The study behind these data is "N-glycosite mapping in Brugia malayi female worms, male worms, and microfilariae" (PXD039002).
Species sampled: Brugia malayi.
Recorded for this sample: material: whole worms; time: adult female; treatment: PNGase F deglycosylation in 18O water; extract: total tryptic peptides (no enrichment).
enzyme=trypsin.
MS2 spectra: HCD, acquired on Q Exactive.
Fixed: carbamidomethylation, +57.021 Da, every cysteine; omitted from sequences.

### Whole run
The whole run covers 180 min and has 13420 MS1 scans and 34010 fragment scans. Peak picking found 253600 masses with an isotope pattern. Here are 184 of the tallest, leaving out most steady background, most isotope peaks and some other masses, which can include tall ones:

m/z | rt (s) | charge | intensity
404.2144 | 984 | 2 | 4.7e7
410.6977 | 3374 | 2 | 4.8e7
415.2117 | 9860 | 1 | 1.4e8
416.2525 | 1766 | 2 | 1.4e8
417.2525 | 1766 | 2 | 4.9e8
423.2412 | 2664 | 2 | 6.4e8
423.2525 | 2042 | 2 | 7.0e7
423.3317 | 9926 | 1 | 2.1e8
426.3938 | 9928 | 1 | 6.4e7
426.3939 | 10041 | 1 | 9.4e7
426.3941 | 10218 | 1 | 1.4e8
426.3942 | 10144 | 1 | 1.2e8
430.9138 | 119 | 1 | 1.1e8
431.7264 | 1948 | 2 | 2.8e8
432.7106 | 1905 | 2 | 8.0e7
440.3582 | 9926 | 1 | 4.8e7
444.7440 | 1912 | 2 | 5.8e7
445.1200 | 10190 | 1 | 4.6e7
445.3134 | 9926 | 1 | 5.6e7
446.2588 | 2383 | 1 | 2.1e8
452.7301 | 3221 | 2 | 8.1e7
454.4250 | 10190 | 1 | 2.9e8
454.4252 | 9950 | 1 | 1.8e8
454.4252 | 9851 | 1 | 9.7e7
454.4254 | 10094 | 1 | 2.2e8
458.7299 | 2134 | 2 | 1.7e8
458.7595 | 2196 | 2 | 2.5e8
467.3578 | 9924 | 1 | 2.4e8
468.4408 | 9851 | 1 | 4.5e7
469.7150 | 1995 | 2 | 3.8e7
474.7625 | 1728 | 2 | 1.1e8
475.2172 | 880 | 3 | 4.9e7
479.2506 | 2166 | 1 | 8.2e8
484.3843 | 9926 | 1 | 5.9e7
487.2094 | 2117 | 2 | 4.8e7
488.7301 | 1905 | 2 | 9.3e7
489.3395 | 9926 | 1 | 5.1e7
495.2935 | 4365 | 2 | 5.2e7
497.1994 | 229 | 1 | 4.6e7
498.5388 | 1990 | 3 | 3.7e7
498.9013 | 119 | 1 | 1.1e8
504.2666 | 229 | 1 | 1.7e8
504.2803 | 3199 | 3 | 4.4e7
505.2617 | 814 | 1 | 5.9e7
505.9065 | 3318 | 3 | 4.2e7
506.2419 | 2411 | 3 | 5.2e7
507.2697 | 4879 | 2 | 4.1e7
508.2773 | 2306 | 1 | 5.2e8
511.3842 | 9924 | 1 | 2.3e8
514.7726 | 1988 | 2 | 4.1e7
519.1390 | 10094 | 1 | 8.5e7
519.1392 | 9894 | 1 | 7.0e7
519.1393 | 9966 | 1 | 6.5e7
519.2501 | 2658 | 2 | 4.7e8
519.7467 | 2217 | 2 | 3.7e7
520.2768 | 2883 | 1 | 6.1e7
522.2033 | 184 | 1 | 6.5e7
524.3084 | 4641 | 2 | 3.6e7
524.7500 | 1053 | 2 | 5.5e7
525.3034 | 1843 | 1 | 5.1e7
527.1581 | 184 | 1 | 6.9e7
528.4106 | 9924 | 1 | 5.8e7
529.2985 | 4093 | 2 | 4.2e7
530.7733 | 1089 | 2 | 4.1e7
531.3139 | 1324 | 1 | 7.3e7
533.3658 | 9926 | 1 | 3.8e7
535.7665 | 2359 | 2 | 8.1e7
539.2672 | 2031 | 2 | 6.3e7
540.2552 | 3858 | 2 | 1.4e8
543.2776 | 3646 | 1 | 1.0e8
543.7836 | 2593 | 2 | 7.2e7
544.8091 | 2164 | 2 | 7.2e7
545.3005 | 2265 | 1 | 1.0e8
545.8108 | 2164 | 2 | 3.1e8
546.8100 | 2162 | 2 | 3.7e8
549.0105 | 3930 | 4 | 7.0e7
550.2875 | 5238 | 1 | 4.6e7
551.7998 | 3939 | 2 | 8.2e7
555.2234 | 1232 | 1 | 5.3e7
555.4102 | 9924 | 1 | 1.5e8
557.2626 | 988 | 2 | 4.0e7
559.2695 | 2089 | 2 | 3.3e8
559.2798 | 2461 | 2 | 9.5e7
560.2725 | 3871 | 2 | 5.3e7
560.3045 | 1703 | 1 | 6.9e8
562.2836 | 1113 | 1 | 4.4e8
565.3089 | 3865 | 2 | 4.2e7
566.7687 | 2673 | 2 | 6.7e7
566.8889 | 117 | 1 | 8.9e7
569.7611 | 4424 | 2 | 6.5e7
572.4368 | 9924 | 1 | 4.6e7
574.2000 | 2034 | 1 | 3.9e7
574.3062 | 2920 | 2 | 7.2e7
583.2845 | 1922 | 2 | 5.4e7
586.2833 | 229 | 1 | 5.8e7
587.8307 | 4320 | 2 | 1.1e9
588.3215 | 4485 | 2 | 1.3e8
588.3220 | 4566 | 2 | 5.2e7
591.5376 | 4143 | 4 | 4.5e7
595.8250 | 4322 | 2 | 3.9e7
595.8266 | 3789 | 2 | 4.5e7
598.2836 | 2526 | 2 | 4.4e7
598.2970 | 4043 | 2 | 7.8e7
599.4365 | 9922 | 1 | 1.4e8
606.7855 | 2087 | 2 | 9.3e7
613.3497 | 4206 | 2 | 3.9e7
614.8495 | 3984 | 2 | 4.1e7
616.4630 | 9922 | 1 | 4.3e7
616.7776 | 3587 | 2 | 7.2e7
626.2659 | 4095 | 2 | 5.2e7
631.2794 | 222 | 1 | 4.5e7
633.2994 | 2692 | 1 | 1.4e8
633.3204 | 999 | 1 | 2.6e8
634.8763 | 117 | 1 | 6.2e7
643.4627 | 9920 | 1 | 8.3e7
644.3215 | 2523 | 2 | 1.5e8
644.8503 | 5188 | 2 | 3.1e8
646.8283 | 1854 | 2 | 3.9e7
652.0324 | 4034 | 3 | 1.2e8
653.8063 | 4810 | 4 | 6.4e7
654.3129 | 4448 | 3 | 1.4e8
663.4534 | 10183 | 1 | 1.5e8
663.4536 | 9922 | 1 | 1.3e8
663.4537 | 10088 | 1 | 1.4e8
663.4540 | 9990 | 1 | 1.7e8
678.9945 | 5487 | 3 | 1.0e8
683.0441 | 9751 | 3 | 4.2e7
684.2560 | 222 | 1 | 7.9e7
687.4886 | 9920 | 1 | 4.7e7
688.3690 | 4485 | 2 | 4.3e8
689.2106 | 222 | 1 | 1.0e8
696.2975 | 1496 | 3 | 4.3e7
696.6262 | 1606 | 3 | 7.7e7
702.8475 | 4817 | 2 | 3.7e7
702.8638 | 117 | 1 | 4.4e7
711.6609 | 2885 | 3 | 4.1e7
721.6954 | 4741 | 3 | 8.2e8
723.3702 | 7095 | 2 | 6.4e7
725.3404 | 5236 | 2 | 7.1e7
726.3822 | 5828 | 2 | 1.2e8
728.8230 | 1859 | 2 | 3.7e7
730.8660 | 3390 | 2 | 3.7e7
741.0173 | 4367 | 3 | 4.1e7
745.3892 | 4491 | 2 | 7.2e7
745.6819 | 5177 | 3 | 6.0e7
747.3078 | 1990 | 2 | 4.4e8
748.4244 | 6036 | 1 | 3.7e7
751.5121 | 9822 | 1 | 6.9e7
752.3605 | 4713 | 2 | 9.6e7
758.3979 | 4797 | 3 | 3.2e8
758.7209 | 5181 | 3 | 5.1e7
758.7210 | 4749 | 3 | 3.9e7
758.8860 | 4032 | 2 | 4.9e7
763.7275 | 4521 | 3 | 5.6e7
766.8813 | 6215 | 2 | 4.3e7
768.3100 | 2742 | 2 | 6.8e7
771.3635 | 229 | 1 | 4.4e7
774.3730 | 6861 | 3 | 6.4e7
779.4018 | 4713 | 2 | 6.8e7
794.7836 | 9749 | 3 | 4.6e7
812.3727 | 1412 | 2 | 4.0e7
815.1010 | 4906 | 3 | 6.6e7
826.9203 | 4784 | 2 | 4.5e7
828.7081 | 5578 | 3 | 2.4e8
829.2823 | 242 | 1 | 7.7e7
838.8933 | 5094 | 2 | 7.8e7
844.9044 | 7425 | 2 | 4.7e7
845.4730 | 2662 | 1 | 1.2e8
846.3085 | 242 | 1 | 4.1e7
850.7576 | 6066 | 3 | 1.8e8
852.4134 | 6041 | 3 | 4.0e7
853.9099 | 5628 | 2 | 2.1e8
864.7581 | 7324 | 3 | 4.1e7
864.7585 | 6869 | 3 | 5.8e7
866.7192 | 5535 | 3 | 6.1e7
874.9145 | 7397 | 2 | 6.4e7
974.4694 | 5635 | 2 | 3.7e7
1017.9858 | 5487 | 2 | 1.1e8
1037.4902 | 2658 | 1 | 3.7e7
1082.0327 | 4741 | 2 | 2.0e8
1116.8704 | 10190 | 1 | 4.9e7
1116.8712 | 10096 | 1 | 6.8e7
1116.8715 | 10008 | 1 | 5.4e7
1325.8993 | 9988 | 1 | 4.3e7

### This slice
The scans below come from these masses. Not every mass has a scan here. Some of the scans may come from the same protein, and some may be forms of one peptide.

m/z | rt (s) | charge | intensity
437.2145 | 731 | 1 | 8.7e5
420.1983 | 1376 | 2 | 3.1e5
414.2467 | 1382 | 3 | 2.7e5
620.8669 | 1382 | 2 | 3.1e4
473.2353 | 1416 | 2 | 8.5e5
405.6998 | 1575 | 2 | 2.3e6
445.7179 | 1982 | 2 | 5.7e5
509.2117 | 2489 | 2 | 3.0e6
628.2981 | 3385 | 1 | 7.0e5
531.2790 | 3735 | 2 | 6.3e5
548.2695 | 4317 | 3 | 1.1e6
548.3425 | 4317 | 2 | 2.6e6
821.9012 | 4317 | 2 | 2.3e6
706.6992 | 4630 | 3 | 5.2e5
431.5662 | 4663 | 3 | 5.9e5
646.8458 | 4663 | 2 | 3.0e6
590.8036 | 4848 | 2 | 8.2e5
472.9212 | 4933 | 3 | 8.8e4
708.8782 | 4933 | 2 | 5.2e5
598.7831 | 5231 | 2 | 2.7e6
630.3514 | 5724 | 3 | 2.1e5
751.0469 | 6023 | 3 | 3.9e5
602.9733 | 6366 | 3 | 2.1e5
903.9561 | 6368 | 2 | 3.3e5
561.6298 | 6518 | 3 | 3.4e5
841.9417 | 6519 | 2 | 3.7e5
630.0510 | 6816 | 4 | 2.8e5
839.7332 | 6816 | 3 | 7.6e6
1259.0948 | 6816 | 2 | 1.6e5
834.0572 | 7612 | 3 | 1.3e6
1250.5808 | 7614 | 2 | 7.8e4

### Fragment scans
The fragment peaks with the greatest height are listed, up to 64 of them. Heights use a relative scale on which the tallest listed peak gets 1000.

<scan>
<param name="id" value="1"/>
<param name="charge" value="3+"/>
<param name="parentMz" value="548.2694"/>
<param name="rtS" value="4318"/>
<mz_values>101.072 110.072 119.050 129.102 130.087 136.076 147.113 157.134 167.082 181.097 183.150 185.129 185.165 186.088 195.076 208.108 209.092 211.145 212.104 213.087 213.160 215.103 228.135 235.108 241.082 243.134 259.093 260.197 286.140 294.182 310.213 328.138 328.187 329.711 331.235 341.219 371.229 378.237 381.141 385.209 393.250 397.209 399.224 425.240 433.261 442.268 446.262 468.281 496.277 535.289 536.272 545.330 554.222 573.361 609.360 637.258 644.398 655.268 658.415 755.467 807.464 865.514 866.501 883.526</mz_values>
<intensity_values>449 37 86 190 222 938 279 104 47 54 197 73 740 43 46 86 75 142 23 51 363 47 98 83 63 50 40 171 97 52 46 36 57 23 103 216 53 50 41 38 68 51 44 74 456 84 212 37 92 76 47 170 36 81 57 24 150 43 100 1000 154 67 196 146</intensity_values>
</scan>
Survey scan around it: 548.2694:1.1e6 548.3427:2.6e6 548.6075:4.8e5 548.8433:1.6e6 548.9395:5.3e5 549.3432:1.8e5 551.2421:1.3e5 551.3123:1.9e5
Proposed peptides:
1) EEANQTYYAALEIK (0.90)
Protein: BMA-DIM-1 (bma-dim-1, A0A0K0J5A2)
Peak annotations:
Imm-Q 101.07
y1-H2O 129.10
y1-NH3 130.09
Imm-Y 136.08
y1 147.11
b2-H2O 241.08
b2 259.09
y2 260.20
y3-H2O 371.23
int AALE 385.21
b5-H2O 554.22
y5 573.36
y6 644.40
b6-H2O 655.27
y7 807.46
Looks chimeric with: LVQPIVDALK, 2+, precursor 548.34. Ions: b2 213.16, y3 331.24, b3 341.22, y4 446.26, y5 545.33, y6 658.42, y7 755.47, y8 883.53

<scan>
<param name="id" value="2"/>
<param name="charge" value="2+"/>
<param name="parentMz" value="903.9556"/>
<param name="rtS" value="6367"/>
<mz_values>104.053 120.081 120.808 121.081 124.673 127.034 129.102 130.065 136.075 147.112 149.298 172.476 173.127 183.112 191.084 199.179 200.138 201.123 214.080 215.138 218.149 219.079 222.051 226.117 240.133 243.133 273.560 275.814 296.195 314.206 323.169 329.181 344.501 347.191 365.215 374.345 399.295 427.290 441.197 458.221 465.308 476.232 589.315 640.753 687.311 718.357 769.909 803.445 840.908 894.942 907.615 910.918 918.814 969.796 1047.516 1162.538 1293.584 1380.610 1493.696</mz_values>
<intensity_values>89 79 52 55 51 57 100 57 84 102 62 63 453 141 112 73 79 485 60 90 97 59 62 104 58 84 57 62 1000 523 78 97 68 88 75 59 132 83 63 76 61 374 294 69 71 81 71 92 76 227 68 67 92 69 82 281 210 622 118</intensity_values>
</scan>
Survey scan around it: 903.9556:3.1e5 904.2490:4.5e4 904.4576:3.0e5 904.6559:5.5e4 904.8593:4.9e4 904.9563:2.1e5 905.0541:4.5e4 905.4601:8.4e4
Proposed peptides:
1) ISILSMDEDTLLEEAK (0.99)
Protein: Bm3903 (Bm3903, A0A0H5SHN4)
Peak annotations:
Imm-M 104.05
y1-H2O 129.10
y1 147.11
a2 173.13
b2-H2O 183.11
int SM-CO 191.08
y2-H2O 200.14
b2 201.12
int TL 215.14
y2 218.15
int SM 219.08
int LE 243.13
b3-H2O 296.20
b3 314.21
y3-H2O 329.18
y3 347.19
a4 399.30
b4 427.29
y4-H2O 458.22
y4 476.23
y5 589.32
y7 803.45
precursor-H2O++ 894.94
y9 1047.52
y10 1162.54
y11 1293.58
y12 1380.61
y13 1493.70

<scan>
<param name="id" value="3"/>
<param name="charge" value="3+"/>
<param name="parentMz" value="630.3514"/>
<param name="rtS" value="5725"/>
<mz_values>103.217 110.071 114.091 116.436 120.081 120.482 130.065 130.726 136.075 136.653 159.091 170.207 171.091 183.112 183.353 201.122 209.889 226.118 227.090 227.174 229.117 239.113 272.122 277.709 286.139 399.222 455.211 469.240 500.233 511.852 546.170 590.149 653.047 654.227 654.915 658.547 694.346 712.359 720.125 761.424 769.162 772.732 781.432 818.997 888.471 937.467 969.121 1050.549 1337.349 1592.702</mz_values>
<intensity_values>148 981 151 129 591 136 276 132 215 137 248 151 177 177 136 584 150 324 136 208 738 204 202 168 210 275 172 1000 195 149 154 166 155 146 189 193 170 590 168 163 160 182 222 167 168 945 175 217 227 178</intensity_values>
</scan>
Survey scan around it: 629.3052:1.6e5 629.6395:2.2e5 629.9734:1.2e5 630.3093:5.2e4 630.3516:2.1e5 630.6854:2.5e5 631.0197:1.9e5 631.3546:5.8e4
Proposed peptides:
1) IDVGDLLIIPQPTHTEK (0.90)
Protein: Bm3903 (Bm3903, A0A0H5SHN4)
Peak annotations:
Imm-H 110.07
a2 201.12
int PQ 226.12
int LL 227.17
b2 229.12
int TH 239.11
int DVG 272.12
int GDL 286.14
int GDLL 399.22
y8++ 469.24
b5 500.23
y6-H2O 694.35
y6 712.36
y14++ 781.43
y16++ 888.47
y8 937.47
y9 1050.55

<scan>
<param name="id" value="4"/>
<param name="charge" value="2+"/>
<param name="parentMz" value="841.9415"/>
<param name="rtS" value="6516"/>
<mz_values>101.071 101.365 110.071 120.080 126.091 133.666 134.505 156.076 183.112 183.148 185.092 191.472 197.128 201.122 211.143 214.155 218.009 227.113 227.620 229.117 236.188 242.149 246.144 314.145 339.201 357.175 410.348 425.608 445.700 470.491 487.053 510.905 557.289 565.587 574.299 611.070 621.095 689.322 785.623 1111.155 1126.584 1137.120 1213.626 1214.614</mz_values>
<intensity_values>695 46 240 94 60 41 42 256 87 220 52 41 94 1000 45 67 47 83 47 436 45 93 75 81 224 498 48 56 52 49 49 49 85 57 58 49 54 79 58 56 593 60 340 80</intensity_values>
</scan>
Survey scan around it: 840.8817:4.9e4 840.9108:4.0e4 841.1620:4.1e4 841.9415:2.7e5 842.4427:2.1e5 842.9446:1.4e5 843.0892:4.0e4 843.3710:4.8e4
Proposed peptides:
1) DLQISPIQVDFISAH (0.99)
Protein: Hypoxia up-regulated protein 1 (Bm5992, A0A0H5SB56)
Peak annotations:
Imm-Q 101.07
Imm-H 110.07
Imm-F 120.08
y1 156.08
int PI-CO 183.15
int SP 185.09
a2 201.12
int PI 211.14
int LQ-CO 214.16
y2 227.11
b2 229.12
int LQ 242.15
y3 314.15
int PIQ 339.20
b3 357.18
b5 557.29
y5 574.30
y6 689.32
y10 1126.58
y11 1213.63

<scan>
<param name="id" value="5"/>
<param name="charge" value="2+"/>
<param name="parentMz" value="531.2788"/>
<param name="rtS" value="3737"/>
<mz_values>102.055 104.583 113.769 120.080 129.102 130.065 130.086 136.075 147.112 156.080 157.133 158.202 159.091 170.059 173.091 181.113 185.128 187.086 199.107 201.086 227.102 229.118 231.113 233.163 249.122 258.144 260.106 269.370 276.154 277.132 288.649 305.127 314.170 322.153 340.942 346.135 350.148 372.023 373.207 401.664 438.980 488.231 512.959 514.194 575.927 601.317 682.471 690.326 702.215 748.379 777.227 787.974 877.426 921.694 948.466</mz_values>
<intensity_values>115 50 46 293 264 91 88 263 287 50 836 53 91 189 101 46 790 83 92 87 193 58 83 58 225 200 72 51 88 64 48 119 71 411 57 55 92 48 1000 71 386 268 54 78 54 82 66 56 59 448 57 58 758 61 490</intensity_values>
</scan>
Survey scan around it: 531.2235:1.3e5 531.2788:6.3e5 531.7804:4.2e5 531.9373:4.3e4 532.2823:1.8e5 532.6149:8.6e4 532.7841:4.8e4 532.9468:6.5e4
Proposed peptides:
1) IAEFLDPEK (0.99)
Protein: RNA polymerase II subunit A C-terminal domain phosphatase (bma-fcp-1, A0A0H5SGE9)
Peak annotations:
Imm-E 102.06
Imm-F 120.08
y1-H2O 129.10
y1-NH3 130.09
y1 147.11
a2 157.13
int AE-CO 173.09
b2 185.13
int PE-CO 199.11
int AE 201.09
int PE 227.10
int LD 229.12
y2-H2O 258.14
y2 276.15
b3 314.17
y3 373.21
y4 488.23
y5 601.32
y6 748.38
y7 877.43
y8 948.47

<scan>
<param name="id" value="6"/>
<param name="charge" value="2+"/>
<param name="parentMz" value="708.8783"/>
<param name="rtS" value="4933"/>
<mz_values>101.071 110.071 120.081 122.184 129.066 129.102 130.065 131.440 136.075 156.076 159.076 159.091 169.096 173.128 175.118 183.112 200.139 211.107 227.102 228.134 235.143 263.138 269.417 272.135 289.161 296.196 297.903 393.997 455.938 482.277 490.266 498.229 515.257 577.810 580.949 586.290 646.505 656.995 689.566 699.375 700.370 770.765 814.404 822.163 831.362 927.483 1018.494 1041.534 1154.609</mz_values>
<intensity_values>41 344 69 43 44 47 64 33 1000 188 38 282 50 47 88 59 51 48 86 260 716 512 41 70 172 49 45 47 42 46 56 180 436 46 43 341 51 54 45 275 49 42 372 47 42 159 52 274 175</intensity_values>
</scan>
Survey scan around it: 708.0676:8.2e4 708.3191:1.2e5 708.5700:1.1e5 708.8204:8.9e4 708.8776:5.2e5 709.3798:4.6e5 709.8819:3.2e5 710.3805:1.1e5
Proposed peptides:
1) YVINLDLAPENR (0.99)
Protein: N-acylethanolamine-hydrolyzing acid amidase (A0A8L7TFG3)
Peak annotations:
Imm-Y 136.08
int AP 169.10
y1 175.12
int IN-CO 200.14
int PE 227.10
int IN 228.13
a2 235.14
b2 263.14
y2-NH3 272.14
y2 289.16
b4 490.27
y4-NH3 498.23
y4 515.26
y10++ 577.81
y5 586.29
y6 699.38
precursor-NH3++ 700.37
y7 814.40
y8 927.48
y9 1041.53
y10 1154.61

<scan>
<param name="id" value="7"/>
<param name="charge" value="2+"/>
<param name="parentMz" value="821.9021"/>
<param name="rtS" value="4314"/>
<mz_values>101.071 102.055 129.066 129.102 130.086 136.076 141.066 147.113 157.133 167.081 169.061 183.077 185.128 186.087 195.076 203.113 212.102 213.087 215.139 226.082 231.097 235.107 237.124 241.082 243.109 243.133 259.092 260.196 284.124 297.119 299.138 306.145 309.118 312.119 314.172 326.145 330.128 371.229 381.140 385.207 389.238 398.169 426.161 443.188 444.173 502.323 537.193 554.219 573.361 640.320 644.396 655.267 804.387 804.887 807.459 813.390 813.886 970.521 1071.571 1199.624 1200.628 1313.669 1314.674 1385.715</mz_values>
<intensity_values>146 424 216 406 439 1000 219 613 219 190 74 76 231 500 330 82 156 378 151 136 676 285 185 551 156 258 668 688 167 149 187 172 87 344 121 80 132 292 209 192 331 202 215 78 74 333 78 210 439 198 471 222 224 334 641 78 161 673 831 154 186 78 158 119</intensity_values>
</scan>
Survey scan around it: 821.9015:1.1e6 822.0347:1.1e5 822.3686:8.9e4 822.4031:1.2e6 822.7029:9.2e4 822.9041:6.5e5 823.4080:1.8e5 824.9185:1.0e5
The same neutral mass as scan 1, at another charge and at about the same time. The peaks in common include that scan's b2, y1, y2, y5, y6 and y7.
Proposed peptides:
1) EEANQTYYAALEIK (0.99)
Protein: BMA-DIM-1 (bma-dim-1, A0A0K0J5A2)
Peak annotations:
Imm-Q 101.07
a1 102.06
y1-H2O 129.10
y1-NH3 130.09
Imm-Y 136.08
y1 147.11
int AL-CO 157.13
int AL 185.13
int AN 186.09
int LE-CO 215.14
a2 231.10
int YA 235.11
b2-H2O 241.08
int NQ 243.11
int LE 243.13
b2 259.09
y2 260.20
int YAA 306.15
b3-H2O 312.12
int ALE 314.17
b3 330.13
y3-H2O 371.23
int AALE 385.21
y3 389.24
int YYA 398.17
b4-H2O 426.16
int EANQ 443.19
b4 444.17
y4 502.32
b5-H2O 554.22
y5 573.36
y6 644.40
b6-H2O 655.27
y7 807.46
precursor-NH3++ 813.39
y8 970.52
y9 1071.57
y10 1199.62
y10 iso1 1200.63
y11 1313.67

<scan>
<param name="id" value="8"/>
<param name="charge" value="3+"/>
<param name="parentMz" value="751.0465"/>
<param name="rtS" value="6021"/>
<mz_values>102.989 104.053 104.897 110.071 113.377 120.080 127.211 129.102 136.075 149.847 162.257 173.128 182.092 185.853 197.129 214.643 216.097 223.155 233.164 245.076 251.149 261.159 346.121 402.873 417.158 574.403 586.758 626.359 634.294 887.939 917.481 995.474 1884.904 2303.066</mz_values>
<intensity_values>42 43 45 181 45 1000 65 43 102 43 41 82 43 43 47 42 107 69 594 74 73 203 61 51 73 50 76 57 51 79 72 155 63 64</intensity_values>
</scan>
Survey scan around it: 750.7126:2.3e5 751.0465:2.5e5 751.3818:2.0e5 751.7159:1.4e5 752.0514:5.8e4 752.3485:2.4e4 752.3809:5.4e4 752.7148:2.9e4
Proposed peptides:
1) FLNTDEAIAMGAVYQAAHLSK via the M+1 peak (0.60)
Protein: Hypoxia up-regulated protein 1 (Bm5992, A0A0H5SB56), if the peptide is right
Peak annotations:
Imm-M 104.05
Imm-H 110.07
Imm-F 120.08
y1-H2O 129.10
Imm-Y 136.08
int NT 216.10
int HL-CO 223.16
a2 233.16
int DE 245.08
int HL 251.15
b2 261.16
int TDE 346.12
int TDEA 417.16
y6 626.36
y17++ 887.94
y8 917.48
y19++ 995.47

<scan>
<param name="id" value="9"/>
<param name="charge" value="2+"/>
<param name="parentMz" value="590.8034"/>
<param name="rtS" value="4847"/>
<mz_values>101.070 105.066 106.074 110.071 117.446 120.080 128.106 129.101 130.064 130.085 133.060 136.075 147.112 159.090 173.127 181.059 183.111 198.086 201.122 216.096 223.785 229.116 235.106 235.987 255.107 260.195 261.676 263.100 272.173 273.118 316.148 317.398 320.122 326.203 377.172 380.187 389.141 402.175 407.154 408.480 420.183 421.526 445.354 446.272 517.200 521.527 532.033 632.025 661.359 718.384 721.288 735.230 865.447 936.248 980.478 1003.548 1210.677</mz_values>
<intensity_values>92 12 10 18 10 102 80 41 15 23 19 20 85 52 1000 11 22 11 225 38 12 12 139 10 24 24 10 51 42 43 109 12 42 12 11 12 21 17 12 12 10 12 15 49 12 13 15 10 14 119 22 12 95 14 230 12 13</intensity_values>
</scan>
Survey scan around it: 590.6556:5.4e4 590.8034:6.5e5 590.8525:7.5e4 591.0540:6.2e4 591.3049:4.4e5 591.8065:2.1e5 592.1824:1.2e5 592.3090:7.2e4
Proposed peptides:
1) SIDFGSQWIK (0.99)
Protein: Hypoxia up-regulated protein 1 (Bm5992, A0A0H5SB56)
Peak annotations:
Imm-Q 101.07
Imm-F 120.08
y1-H2O 129.10
y1-NH3 130.09
y1 147.11
Imm-W 159.09
a2 173.13
b2-H2O 183.11
int SQ-H2O 198.09
b2 201.12
int SQ 216.10
int ID 229.12
int DF-CO 235.11
int GSQ-H2O 255.11
y2 260.20
int DF 263.10
int GSQ 273.12
b3 316.15
int DFG 320.12
int SQW 402.18
int DFGS 407.15
int FGSQ 420.18
y3 446.27
y5 661.36
y6 718.38
y7 865.45
y8 980.48

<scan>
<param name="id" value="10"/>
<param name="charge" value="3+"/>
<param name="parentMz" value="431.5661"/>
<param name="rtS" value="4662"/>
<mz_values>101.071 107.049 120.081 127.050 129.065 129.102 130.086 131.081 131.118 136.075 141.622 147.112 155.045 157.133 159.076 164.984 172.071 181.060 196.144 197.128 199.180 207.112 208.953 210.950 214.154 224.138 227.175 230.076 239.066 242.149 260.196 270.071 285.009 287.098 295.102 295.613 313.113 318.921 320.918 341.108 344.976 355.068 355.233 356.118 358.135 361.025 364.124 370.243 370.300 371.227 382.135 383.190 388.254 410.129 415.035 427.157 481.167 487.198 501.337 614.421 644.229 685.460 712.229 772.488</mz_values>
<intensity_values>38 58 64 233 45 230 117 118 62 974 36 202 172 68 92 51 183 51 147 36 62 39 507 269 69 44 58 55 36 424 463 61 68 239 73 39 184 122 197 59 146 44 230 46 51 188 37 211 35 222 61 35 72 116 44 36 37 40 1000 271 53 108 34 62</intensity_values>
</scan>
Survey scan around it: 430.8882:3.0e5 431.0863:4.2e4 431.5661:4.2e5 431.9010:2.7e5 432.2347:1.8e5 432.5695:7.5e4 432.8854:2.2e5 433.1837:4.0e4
Proposed peptides:
1) GNDAYSAILQIK (0.99)
Protein: BMA-DIM-1 (bma-dim-1, A0A0K0J5A2)
Peak annotations:
Imm-Q 101.07
y1-H2O 129.10
y1-NH3 130.09
int SA-CO 131.08
Imm-Y 136.08
y1 147.11
b2-NH3 155.05
int SA 159.08
b2 172.07
int IL-CO 199.18
int LQ-CO 214.15
int IL 227.18
int ND 230.08
int LQ 242.15
y2 260.20
b3-NH3 270.07
b3 287.10
b4-NH3 341.11
int ILQ 355.23
b4 358.14
y3-H2O 370.24
y3-NH3 371.23
y3 388.25
y4 501.34
y5 614.42
y6 685.46
y7 772.49

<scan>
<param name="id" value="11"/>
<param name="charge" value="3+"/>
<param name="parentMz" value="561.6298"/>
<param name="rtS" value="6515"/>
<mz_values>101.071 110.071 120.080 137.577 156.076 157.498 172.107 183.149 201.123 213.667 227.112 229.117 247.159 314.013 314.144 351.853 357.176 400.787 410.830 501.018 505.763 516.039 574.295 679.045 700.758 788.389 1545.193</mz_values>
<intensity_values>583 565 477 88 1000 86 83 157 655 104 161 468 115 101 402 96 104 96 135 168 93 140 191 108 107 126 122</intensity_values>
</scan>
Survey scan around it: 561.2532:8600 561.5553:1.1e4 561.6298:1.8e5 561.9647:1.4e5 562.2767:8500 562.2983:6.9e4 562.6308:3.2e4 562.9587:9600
Same neutral mass as scan 4, in a different charge state and at about the same time. Recurring here: that scan's b2, b3, y1, y2, y3 and y5.
Proposed peptides:
1) DLQISPIQVDFISAH (0.99)
Protein: Hypoxia up-regulated protein 1 (Bm5992, A0A0H5SB56)
Peak annotations:
Imm-Q 101.07
Imm-H 110.07
Imm-F 120.08
y1 156.08
a2 201.12
y2 227.11
b2 229.12
y3 314.14
b3 357.18
y5 574.30
y7 788.39

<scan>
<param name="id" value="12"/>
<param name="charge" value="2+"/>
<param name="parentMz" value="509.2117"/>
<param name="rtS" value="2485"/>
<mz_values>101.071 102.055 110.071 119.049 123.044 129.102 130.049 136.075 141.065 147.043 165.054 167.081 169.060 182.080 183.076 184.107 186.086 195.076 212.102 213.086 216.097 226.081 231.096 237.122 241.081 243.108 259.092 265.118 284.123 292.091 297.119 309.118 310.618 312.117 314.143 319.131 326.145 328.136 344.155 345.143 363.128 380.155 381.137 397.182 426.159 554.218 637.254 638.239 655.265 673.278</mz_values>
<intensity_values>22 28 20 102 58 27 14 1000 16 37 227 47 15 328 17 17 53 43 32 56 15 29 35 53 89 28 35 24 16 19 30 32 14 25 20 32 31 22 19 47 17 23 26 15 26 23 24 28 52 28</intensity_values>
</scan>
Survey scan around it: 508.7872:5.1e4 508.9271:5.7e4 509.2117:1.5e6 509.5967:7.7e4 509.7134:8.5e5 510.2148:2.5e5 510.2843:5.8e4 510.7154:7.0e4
Proposed peptides:
1) EEANQTYY (0.30)
Protein: BMA-DIM-1 (bma-dim-1, A0A0K0J5A2), if the peptide is right
Peak annotations:
Imm-Q 101.07
a1 102.06
Imm-Y 136.08
y1 182.08
int AN 186.09
a2 231.10
int TY-CO 237.12
b2-H2O 241.08
int NQ 243.11
b2 259.09
int TY 265.12
b3-H2O 312.12
int ANQ 314.14
int NQT-H2O 326.15
int NQT 344.16
y2 345.14
b4-H2O 426.16
b5-H2O 554.22
b6-H2O 655.27
b6 673.28

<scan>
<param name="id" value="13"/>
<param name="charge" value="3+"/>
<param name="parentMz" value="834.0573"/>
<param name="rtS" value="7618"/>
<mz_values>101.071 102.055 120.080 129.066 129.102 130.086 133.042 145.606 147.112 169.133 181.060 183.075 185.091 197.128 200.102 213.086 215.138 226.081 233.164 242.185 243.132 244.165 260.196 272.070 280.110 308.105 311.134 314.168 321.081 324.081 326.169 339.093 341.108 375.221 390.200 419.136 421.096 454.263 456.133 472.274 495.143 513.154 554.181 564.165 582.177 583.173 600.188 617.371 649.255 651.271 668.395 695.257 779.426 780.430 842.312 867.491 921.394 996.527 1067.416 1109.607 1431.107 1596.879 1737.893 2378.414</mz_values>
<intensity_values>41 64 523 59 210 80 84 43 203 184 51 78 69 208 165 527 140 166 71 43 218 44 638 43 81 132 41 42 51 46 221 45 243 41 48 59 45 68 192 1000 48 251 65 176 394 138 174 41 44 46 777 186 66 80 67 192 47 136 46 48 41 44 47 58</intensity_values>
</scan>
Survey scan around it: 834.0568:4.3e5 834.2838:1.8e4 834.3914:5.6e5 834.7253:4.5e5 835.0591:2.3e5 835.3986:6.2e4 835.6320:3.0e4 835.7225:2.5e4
Proposed peptides:
1) (pyro)-QNDDGSLELECFLEAQPVPDIK (0.99)
Protein: BMA-DIM-1 (bma-dim-1, A0A0K0J5A2)
Peak annotations:
Imm-Q 101.07
Imm-E 102.06
Imm-F 120.08
y1-H2O 129.10
y1-NH3 130.09
Imm-C(cam) 133.04
y1 147.11
int PV-CO 169.13
int PD-CO 185.09
int PV 197.13
int AQ 200.10
int PD 213.09
int LE-CO 215.14
b2 226.08
y2-H2O 242.19
int LE 243.13
y2 260.20
int CF-CO 280.11
int CF 308.11
int LEA 314.17
b3-NH3 324.08
int PDI 326.17
b3 341.11
y3 375.22
int FLE 390.20
y4-H2O 454.26
b4 456.13
y4 472.27
b5-H2O 495.14
b5 513.15
b6-H2O 582.18
b6 600.19
y6 668.40
b7-H2O 695.26
y7-NH3 779.43
b8 842.31
y8 867.49
y9 996.53
b10-NH3 1067.42
y10 1109.61

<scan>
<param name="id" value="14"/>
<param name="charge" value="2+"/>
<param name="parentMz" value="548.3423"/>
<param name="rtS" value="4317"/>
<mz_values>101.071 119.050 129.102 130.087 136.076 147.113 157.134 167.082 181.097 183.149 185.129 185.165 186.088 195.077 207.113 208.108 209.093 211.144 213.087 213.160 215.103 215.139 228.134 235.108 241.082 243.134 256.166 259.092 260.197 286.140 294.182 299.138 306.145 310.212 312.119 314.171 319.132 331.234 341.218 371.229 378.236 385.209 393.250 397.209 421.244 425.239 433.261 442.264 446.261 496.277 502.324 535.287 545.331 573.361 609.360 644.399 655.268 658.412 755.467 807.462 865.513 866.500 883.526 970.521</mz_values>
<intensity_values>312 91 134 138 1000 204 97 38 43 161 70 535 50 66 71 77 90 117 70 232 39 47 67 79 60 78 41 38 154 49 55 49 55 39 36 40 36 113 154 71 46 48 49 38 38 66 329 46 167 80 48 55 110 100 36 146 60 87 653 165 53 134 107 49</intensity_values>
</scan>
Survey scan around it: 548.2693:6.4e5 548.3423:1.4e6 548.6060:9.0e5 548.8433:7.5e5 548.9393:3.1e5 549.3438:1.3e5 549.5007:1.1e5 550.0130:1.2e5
Proposed peptides:
1) LVQPIVDALK (0.99)
Protein: Hypoxia up-regulated protein 1 (Bm5992, A0A0H5SB56)
Peak annotations:
Imm-Q 101.07
y1-H2O 129.10
y1-NH3 130.09
y1 147.11
int AL-CO 157.13
int PI-CO 183.15
int AL 185.13
a2 185.17
int PI 211.14
b2 213.16
int VD 215.10
int VQ 228.13
y2 260.20
int VDA 286.14
int PIV 310.21
y3 331.23
b3 341.22
y7++ 378.24
b4-NH3 421.24
int PIVD 425.24
y8-H2O++ 433.26
y8++ 442.26
y4 446.26
int PIVDA 496.28
y5 545.33
int PIVDAL 609.36
y6 658.41
y7 755.47
y8-H2O 865.51
y8-NH3 866.50
y8 883.53
Looks chimeric with: EEANQTYYAALEIK, 3+, precursor 548.27. Ions: b2 259.09, y4 502.32, y5 573.36, y6 644.40, y7 807.46, y8 970.52

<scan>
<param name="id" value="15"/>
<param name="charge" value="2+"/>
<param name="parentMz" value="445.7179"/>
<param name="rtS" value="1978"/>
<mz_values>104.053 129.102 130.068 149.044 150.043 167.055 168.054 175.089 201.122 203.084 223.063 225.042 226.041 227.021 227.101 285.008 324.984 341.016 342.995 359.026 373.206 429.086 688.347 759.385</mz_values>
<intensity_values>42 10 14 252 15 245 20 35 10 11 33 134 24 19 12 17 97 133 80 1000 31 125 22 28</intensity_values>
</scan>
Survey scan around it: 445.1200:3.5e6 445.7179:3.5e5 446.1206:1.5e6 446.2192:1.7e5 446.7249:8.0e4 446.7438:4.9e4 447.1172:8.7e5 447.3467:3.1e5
Proposed peptides:
1) MADLSPEK (0.90)
Protein: Hypoxia up-regulated protein 1 (Bm5992, A0A0H5SB56)
Peak annotations:
Imm-M 104.05
y1-H2O 129.10
a2 175.09
b2 203.08
y3 373.21
y6 688.35
y7 759.39

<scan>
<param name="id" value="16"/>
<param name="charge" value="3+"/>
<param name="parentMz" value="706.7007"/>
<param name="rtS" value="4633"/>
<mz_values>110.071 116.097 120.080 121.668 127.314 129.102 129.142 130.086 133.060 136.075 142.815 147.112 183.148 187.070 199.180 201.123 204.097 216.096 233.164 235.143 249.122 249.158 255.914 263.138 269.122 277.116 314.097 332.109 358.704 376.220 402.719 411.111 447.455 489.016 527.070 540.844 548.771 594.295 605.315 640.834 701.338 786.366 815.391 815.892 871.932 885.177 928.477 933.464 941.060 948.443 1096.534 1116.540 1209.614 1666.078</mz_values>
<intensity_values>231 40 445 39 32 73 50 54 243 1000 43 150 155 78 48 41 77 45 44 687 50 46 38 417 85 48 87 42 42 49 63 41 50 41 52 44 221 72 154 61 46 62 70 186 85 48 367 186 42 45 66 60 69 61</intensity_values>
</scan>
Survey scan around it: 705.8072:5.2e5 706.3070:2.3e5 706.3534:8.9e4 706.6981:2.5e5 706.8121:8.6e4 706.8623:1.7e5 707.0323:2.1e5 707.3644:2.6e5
Proposed peptides:
1) VYLIGTAHFSPDSQQDVLK (0.90)
Protein: Bm3903 (Bm3903, A0A0H5SHN4)
Peak annotations:
Imm-H 110.07
Imm-F 120.08
y1-H2O 129.10
y1-NH3 130.09
Imm-Y 136.08
y1 147.11
int SQ 216.10
a2 235.14
b2 263.14
b3 376.22
y15++ 815.39
y16++ 871.93
y17++ 928.48
y10 1116.54

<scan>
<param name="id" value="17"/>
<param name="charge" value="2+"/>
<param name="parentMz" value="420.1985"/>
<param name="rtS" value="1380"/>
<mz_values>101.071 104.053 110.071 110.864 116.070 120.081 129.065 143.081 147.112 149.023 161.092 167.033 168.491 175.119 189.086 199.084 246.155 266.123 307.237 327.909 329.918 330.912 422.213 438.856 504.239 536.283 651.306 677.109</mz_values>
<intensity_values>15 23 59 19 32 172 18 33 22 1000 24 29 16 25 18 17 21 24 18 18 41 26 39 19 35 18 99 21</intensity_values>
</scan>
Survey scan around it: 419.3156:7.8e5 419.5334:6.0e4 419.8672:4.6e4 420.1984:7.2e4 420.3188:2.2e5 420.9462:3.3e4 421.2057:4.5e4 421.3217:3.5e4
Proposed peptides:
1) STFEEAR (0.50)
Protein: N-acylethanolamine-hydrolyzing acid amidase (A0A8L7TFG3), if the peptide is right
Peak annotations:
Imm-F 120.08
a2 161.09
y1 175.12
b2 189.09
y2 246.16
y4 504.24
y5 651.31

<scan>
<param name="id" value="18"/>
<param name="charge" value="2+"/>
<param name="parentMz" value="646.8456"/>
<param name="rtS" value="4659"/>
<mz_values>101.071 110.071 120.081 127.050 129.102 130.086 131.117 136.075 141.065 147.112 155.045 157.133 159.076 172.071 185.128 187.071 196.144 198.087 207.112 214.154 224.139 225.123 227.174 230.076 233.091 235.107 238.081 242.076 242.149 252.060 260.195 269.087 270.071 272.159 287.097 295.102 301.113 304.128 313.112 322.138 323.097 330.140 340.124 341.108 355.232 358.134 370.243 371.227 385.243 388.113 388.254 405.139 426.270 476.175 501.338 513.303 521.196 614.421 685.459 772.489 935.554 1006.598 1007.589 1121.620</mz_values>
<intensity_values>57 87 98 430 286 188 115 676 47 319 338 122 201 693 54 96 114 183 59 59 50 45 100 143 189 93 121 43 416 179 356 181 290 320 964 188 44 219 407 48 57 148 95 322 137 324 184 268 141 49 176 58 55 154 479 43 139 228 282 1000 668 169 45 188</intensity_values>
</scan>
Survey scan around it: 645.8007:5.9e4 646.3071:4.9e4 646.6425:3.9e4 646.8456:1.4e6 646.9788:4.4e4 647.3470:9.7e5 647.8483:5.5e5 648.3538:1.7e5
Same neutral mass as scan 10, in a different charge state and at about the same time. The peaks in common include that scan's b4, y1, y2, y3, y4, y5, y6 and y7.
Proposed peptides:
1) GNDAYSAILQIK (0.99)
Protein: BMA-DIM-1 (bma-dim-1, A0A0K0J5A2)
Peak annotations:
Imm-Q 101.07
y1-H2O 129.10
y1-NH3 130.09
Imm-Y 136.08
int SA-H2O 141.07
y1 147.11
b2-NH3 155.05
int AI-CO 157.13
int SA 159.08
b2 172.07
int AI 185.13
int DA 187.07
int AY-CO 207.11
int LQ-CO 214.15
int IL 227.17
int ND 230.08
int AY 235.11
int LQ 242.15
y2 260.20
b3-H2O 269.09
b3-NH3 270.07
int SAI 272.16
b3 287.10
int NDA 301.11
int AYS-H2O 304.13
int AYS 322.14
a4 330.14
b4-H2O 340.12
b4-NH3 341.11
int ILQ 355.23
b4 358.13
y3-H2O 370.24
y3-NH3 371.23
int SAIL 385.24
y3 388.25
int AILQ 426.27
y4 501.34
b5 521.20
y5 614.42
y6 685.46
y7 772.49
y8 935.55
y9 1006.60
y10 1121.62

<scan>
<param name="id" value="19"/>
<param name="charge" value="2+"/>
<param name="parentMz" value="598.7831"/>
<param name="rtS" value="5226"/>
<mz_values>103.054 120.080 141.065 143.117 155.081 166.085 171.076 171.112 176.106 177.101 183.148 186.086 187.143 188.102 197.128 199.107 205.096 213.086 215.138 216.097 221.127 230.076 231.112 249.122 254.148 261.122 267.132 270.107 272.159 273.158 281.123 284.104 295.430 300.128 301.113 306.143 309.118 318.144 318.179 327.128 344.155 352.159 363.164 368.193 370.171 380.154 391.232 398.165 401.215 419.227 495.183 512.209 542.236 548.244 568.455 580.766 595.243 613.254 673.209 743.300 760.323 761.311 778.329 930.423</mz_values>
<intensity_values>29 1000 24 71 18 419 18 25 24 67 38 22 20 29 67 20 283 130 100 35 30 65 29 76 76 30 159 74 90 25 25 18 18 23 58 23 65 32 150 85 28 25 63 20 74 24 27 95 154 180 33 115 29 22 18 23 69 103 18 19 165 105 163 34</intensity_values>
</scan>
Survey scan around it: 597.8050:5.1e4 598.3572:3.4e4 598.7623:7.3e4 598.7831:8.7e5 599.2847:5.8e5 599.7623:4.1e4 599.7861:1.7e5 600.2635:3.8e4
Proposed peptides:
1) FGLTPDGGANTF (0.75)
Protein: BMA-DIM-1 (bma-dim-1, A0A0K0J5A2), if the peptide is right
Peak annotations:
Imm-F 120.08
int GL-CO 143.12
y1 166.09
int GL 171.11
a2 177.10
int AN 186.09
int LT-CO 187.14
int NT-CO 188.10
int LT-H2O 197.13
int TP 199.11
b2 205.10
int PD 213.09
int LT 215.14
int NT 216.10
int DGG 230.08
y2-H2O 249.12
int GLT-H2O 254.15
y2 267.13
int PDG 270.11
int GLT 272.16
int GGAN 300.13
int DGGA 301.11
b3 318.18
int PDGG 327.13
int GANT 344.16
y3-H2O 363.16
a4 391.23
int PDGGA 398.17
b4-H2O 401.22
b4 419.23
int PDGGAN 512.21
y6-H2O 548.24
y8-H2O 760.32
y8-NH3 761.31
y8 778.33
b10 930.42

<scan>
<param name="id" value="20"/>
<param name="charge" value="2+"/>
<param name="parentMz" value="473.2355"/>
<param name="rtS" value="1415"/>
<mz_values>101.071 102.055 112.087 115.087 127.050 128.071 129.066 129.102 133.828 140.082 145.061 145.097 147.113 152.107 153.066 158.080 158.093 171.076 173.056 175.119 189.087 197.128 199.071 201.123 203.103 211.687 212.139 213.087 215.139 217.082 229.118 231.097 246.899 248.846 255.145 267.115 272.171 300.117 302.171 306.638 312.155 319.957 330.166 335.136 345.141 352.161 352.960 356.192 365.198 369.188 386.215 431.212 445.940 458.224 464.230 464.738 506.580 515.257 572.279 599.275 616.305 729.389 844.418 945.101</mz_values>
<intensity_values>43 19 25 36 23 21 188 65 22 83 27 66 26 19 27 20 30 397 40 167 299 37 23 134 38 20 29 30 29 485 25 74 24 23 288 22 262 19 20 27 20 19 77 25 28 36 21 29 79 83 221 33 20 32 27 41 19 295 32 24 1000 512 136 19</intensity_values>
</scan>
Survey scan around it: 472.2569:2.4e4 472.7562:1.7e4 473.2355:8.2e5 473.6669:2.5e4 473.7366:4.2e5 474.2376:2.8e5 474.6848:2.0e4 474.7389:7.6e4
Proposed peptides:
1) TDITENPR (0.99)
Protein: Hypoxia up-regulated protein 1 (Bm5992, A0A0H5SB56)
Peak annotations:
Imm-E 102.06
Imm-R-NH3 112.09
y1-NH3 158.09
y1 175.12
a2 189.09
int IT-H2O 197.13
b2-H2O 199.07
int DI-CO 201.12
int TE-CO 203.10
int TE-H2O 213.09
int IT 215.14
b2 217.08
int DI 229.12
int TE 231.10
y2-NH3 255.15
y2 272.17
a3 302.17
b3-H2O 312.16
b3 330.17
int TEN 345.14
y6-H2O++ 356.19
y6++ 365.20
y3-NH3 369.19
y3 386.22
b4 431.21
int ITEN 458.22
precursor-H2O++ 464.23
y4 515.26
y5-NH3 599.28
y5 616.31
y6 729.39
y7 844.42

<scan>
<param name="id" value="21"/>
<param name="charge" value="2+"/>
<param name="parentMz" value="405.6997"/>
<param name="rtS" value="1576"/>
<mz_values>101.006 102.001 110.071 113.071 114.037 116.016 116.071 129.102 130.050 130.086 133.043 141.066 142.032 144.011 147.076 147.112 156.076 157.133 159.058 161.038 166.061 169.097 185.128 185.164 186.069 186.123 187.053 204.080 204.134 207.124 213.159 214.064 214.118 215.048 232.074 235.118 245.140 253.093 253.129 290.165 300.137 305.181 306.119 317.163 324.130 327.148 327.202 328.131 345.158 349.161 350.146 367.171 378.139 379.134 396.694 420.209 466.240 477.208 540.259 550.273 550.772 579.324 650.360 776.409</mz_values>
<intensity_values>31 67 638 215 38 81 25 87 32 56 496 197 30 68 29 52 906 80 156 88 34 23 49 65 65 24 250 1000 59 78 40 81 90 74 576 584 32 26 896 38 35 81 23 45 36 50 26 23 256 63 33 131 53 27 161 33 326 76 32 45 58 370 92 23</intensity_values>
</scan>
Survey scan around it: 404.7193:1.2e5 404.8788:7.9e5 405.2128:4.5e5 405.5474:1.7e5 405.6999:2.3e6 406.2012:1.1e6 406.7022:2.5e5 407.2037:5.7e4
Proposed peptides:
1) CAIVNPH (0.99)
Protein: BMA-DIM-1 (bma-dim-1, A0A0K0J5A2)
Peak annotations:
Imm-H 110.07
a1 133.04
y1 156.08
int AI-CO 157.13
int AI 185.13
int IV-CO 185.16
int VN-CO 186.12
a2 204.08
int IV 213.16
b2-H2O 214.06
int VN 214.12
b2 232.07
y2-H2O 235.12
y2 253.13
y5++ 290.17
a3 317.16
b3-H2O 327.15
int IVN 327.20
b3 345.16
y3-H2O 349.16
y3-NH3 350.15
y3 367.17
precursor-H2O++ 396.69
y4 466.24
b5-H2O 540.26
y5 579.32
y6 650.36

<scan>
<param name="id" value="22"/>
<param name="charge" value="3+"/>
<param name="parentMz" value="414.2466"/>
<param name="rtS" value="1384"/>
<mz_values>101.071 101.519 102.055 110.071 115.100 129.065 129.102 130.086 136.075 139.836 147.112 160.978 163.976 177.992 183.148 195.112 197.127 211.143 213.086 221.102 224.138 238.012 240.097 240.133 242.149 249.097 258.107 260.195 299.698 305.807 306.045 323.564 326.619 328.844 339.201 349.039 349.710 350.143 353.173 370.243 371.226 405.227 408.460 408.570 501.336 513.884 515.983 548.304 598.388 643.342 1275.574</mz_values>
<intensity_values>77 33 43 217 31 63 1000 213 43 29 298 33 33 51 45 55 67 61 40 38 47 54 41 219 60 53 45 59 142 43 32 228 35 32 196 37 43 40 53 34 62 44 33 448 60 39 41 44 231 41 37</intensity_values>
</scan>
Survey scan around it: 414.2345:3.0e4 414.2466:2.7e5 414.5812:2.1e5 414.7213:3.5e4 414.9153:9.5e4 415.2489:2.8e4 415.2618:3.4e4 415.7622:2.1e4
Proposed peptides:
1) KQEEKPLQIK (0.90)
Protein: Hypoxia up-regulated protein 1 (Bm5992, A0A0H5SB56)
Peak annotations:
Imm-Q 101.07
Imm-E 102.06
y1-H2O 129.10
y1-NH3 130.09
y1 147.11
b2-NH3 240.13
y2 260.20
y5++ 299.70
int PLQ 339.20
y3-H2O 370.24
y3-NH3 371.23
precursor-NH3+++ 408.57
y4 501.34
y9-NH3++ 548.30
y5 598.39
b5 643.34

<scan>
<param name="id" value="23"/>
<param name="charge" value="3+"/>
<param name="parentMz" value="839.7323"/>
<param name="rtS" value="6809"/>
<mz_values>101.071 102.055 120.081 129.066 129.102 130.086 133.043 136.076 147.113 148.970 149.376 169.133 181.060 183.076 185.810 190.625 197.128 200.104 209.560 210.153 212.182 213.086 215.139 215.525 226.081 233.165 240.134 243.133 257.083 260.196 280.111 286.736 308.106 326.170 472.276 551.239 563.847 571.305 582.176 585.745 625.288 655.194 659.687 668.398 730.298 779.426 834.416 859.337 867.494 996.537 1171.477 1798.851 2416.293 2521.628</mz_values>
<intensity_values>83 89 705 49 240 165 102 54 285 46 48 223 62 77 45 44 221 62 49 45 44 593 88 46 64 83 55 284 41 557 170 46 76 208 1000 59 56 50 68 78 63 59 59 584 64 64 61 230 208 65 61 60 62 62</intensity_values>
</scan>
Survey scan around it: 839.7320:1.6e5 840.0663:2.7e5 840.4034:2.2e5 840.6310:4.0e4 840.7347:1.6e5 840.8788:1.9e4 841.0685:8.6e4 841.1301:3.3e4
Compared with scan 13, the neutral mass is about 17.02 Da heavier. Recurring here: that scan's y1, y2, y4, y6, y8 and y9. Moved by the same mass: that scan's b8 to 859.34.
Proposed peptides:
1) QNDDGSLELECFLEAQPVPDIK (0.90)
Protein: BMA-DIM-1 (bma-dim-1, A0A0K0J5A2)
Peak annotations:
a1 101.07
Imm-E 102.06
Imm-F 120.08
y1-H2O 129.10
y1-NH3 130.09
Imm-C(cam) 133.04
y1 147.11
int PV-CO 169.13
int PV 197.13
int AQ 200.10
int PD 213.09
int LE-CO 215.14
b2-NH3 226.08
int LE 243.13
y2 260.20
int CF-CO 280.11
int CF 308.11
int PDI 326.17
y4 472.28
y6 668.40
b7 730.30
y7-NH3 779.43
b8 859.34
y8 867.49
y9 996.54

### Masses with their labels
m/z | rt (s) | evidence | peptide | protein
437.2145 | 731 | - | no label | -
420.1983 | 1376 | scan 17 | STFEEAR (uncertain) | N-acylethanolamine-hydrolyzing acid amidase (A0A8L7TFG3), if the peptide is right
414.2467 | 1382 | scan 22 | KQEEKPLQIK | Hypoxia up-regulated protein 1 (A0A0H5SB56)
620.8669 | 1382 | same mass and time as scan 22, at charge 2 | KQEEKPLQIK | Hypoxia up-regulated protein 1 (A0A0H5SB56)
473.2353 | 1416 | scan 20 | TDITENPR | Hypoxia up-regulated protein 1 (A0A0H5SB56)
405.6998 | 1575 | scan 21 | CAIVNPH | bma-dim-1
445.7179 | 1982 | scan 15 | MADLSPEK | Hypoxia up-regulated protein 1 (A0A0H5SB56)
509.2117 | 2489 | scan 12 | EEANQTYY (only a guess) | bma-dim-1, if the peptide is right
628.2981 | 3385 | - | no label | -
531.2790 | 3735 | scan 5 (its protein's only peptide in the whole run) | IAEFLDPEK | bma-fcp-1 (rests on one peptide)
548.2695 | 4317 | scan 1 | EEANQTYYAALEIK | bma-dim-1
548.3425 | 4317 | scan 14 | LVQPIVDALK | Hypoxia up-regulated protein 1 (A0A0H5SB56)
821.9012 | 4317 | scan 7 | EEANQTYYAALEIK | bma-dim-1
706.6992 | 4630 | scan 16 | VYLIGTAHFSPDSQQDVLK | Bm3903 (A0A0H5SHN4)
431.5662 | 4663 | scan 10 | GNDAYSAILQIK | bma-dim-1
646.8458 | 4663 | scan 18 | GNDAYSAILQIK | bma-dim-1
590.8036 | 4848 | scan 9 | SIDFGSQWIK | Hypoxia up-regulated protein 1 (A0A0H5SB56)
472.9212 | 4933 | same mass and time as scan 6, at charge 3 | YVINLDLAPENR | N-acylethanolamine-hydrolyzing acid amidase (A0A8L7TFG3)
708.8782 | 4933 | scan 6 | YVINLDLAPENR | N-acylethanolamine-hydrolyzing acid amidase (A0A8L7TFG3)
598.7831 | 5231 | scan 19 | FGLTPDGGANTF (uncertain) | bma-dim-1, if the peptide is right
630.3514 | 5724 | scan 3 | IDVGDLLIIPQPTHTEK | Bm3903 (A0A0H5SHN4)
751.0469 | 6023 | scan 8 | FLNTDEAIAMGAVYQAAHLSK via the M+1 peak (uncertain) | Hypoxia up-regulated protein 1 (A0A0H5SB56), if the peptide is right
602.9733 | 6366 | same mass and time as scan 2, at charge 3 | ISILSMDEDTLLEEAK | Bm3903 (A0A0H5SHN4)
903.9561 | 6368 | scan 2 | ISILSMDEDTLLEEAK | Bm3903 (A0A0H5SHN4)
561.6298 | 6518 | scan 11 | DLQISPIQVDFISAH | Hypoxia up-regulated protein 1 (A0A0H5SB56)
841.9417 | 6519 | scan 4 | DLQISPIQVDFISAH | Hypoxia up-regulated protein 1 (A0A0H5SB56)
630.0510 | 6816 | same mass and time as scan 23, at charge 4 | QNDDGSLELECFLEAQPVPDIK | bma-dim-1
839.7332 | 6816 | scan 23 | QNDDGSLELECFLEAQPVPDIK | bma-dim-1
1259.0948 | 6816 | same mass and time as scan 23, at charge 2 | QNDDGSLELECFLEAQPVPDIK | bma-dim-1
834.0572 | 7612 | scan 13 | (pyro)-QNDDGSLELECFLEAQPVPDIK | bma-dim-1
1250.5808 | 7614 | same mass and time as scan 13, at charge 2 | (pyro)-QNDDGSLELECFLEAQPVPDIK | bma-dim-1

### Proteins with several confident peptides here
- Scans 1, 7, 10, 13, 18, 21 and 23: 4 peptides of BMA-DIM-1 (bma-dim-1, A0A0K0J5A2). These scans cover residues 17-38, 60-71, 83-89 and 158-171 of its 321 residues. Scans 12 and 19 may belong here too.
- Scans 2, 3 and 16: 3 peptides of Bm3903 (Bm3903, A0A0H5SHN4). These scans cover residues 194-212, 231-246 and 434-450 of its 484 residues.
- Scans 4, 9, 11, 14, 15, 20 and 22: 6 peptides of Hypoxia up-regulated protein 1 (Bm5992, A0A0H5SB56). These scans cover residues 95-104, 353-360, 415-432, 495-509 and 705-714 of its 1005 residues. Scan 8 may belong here too.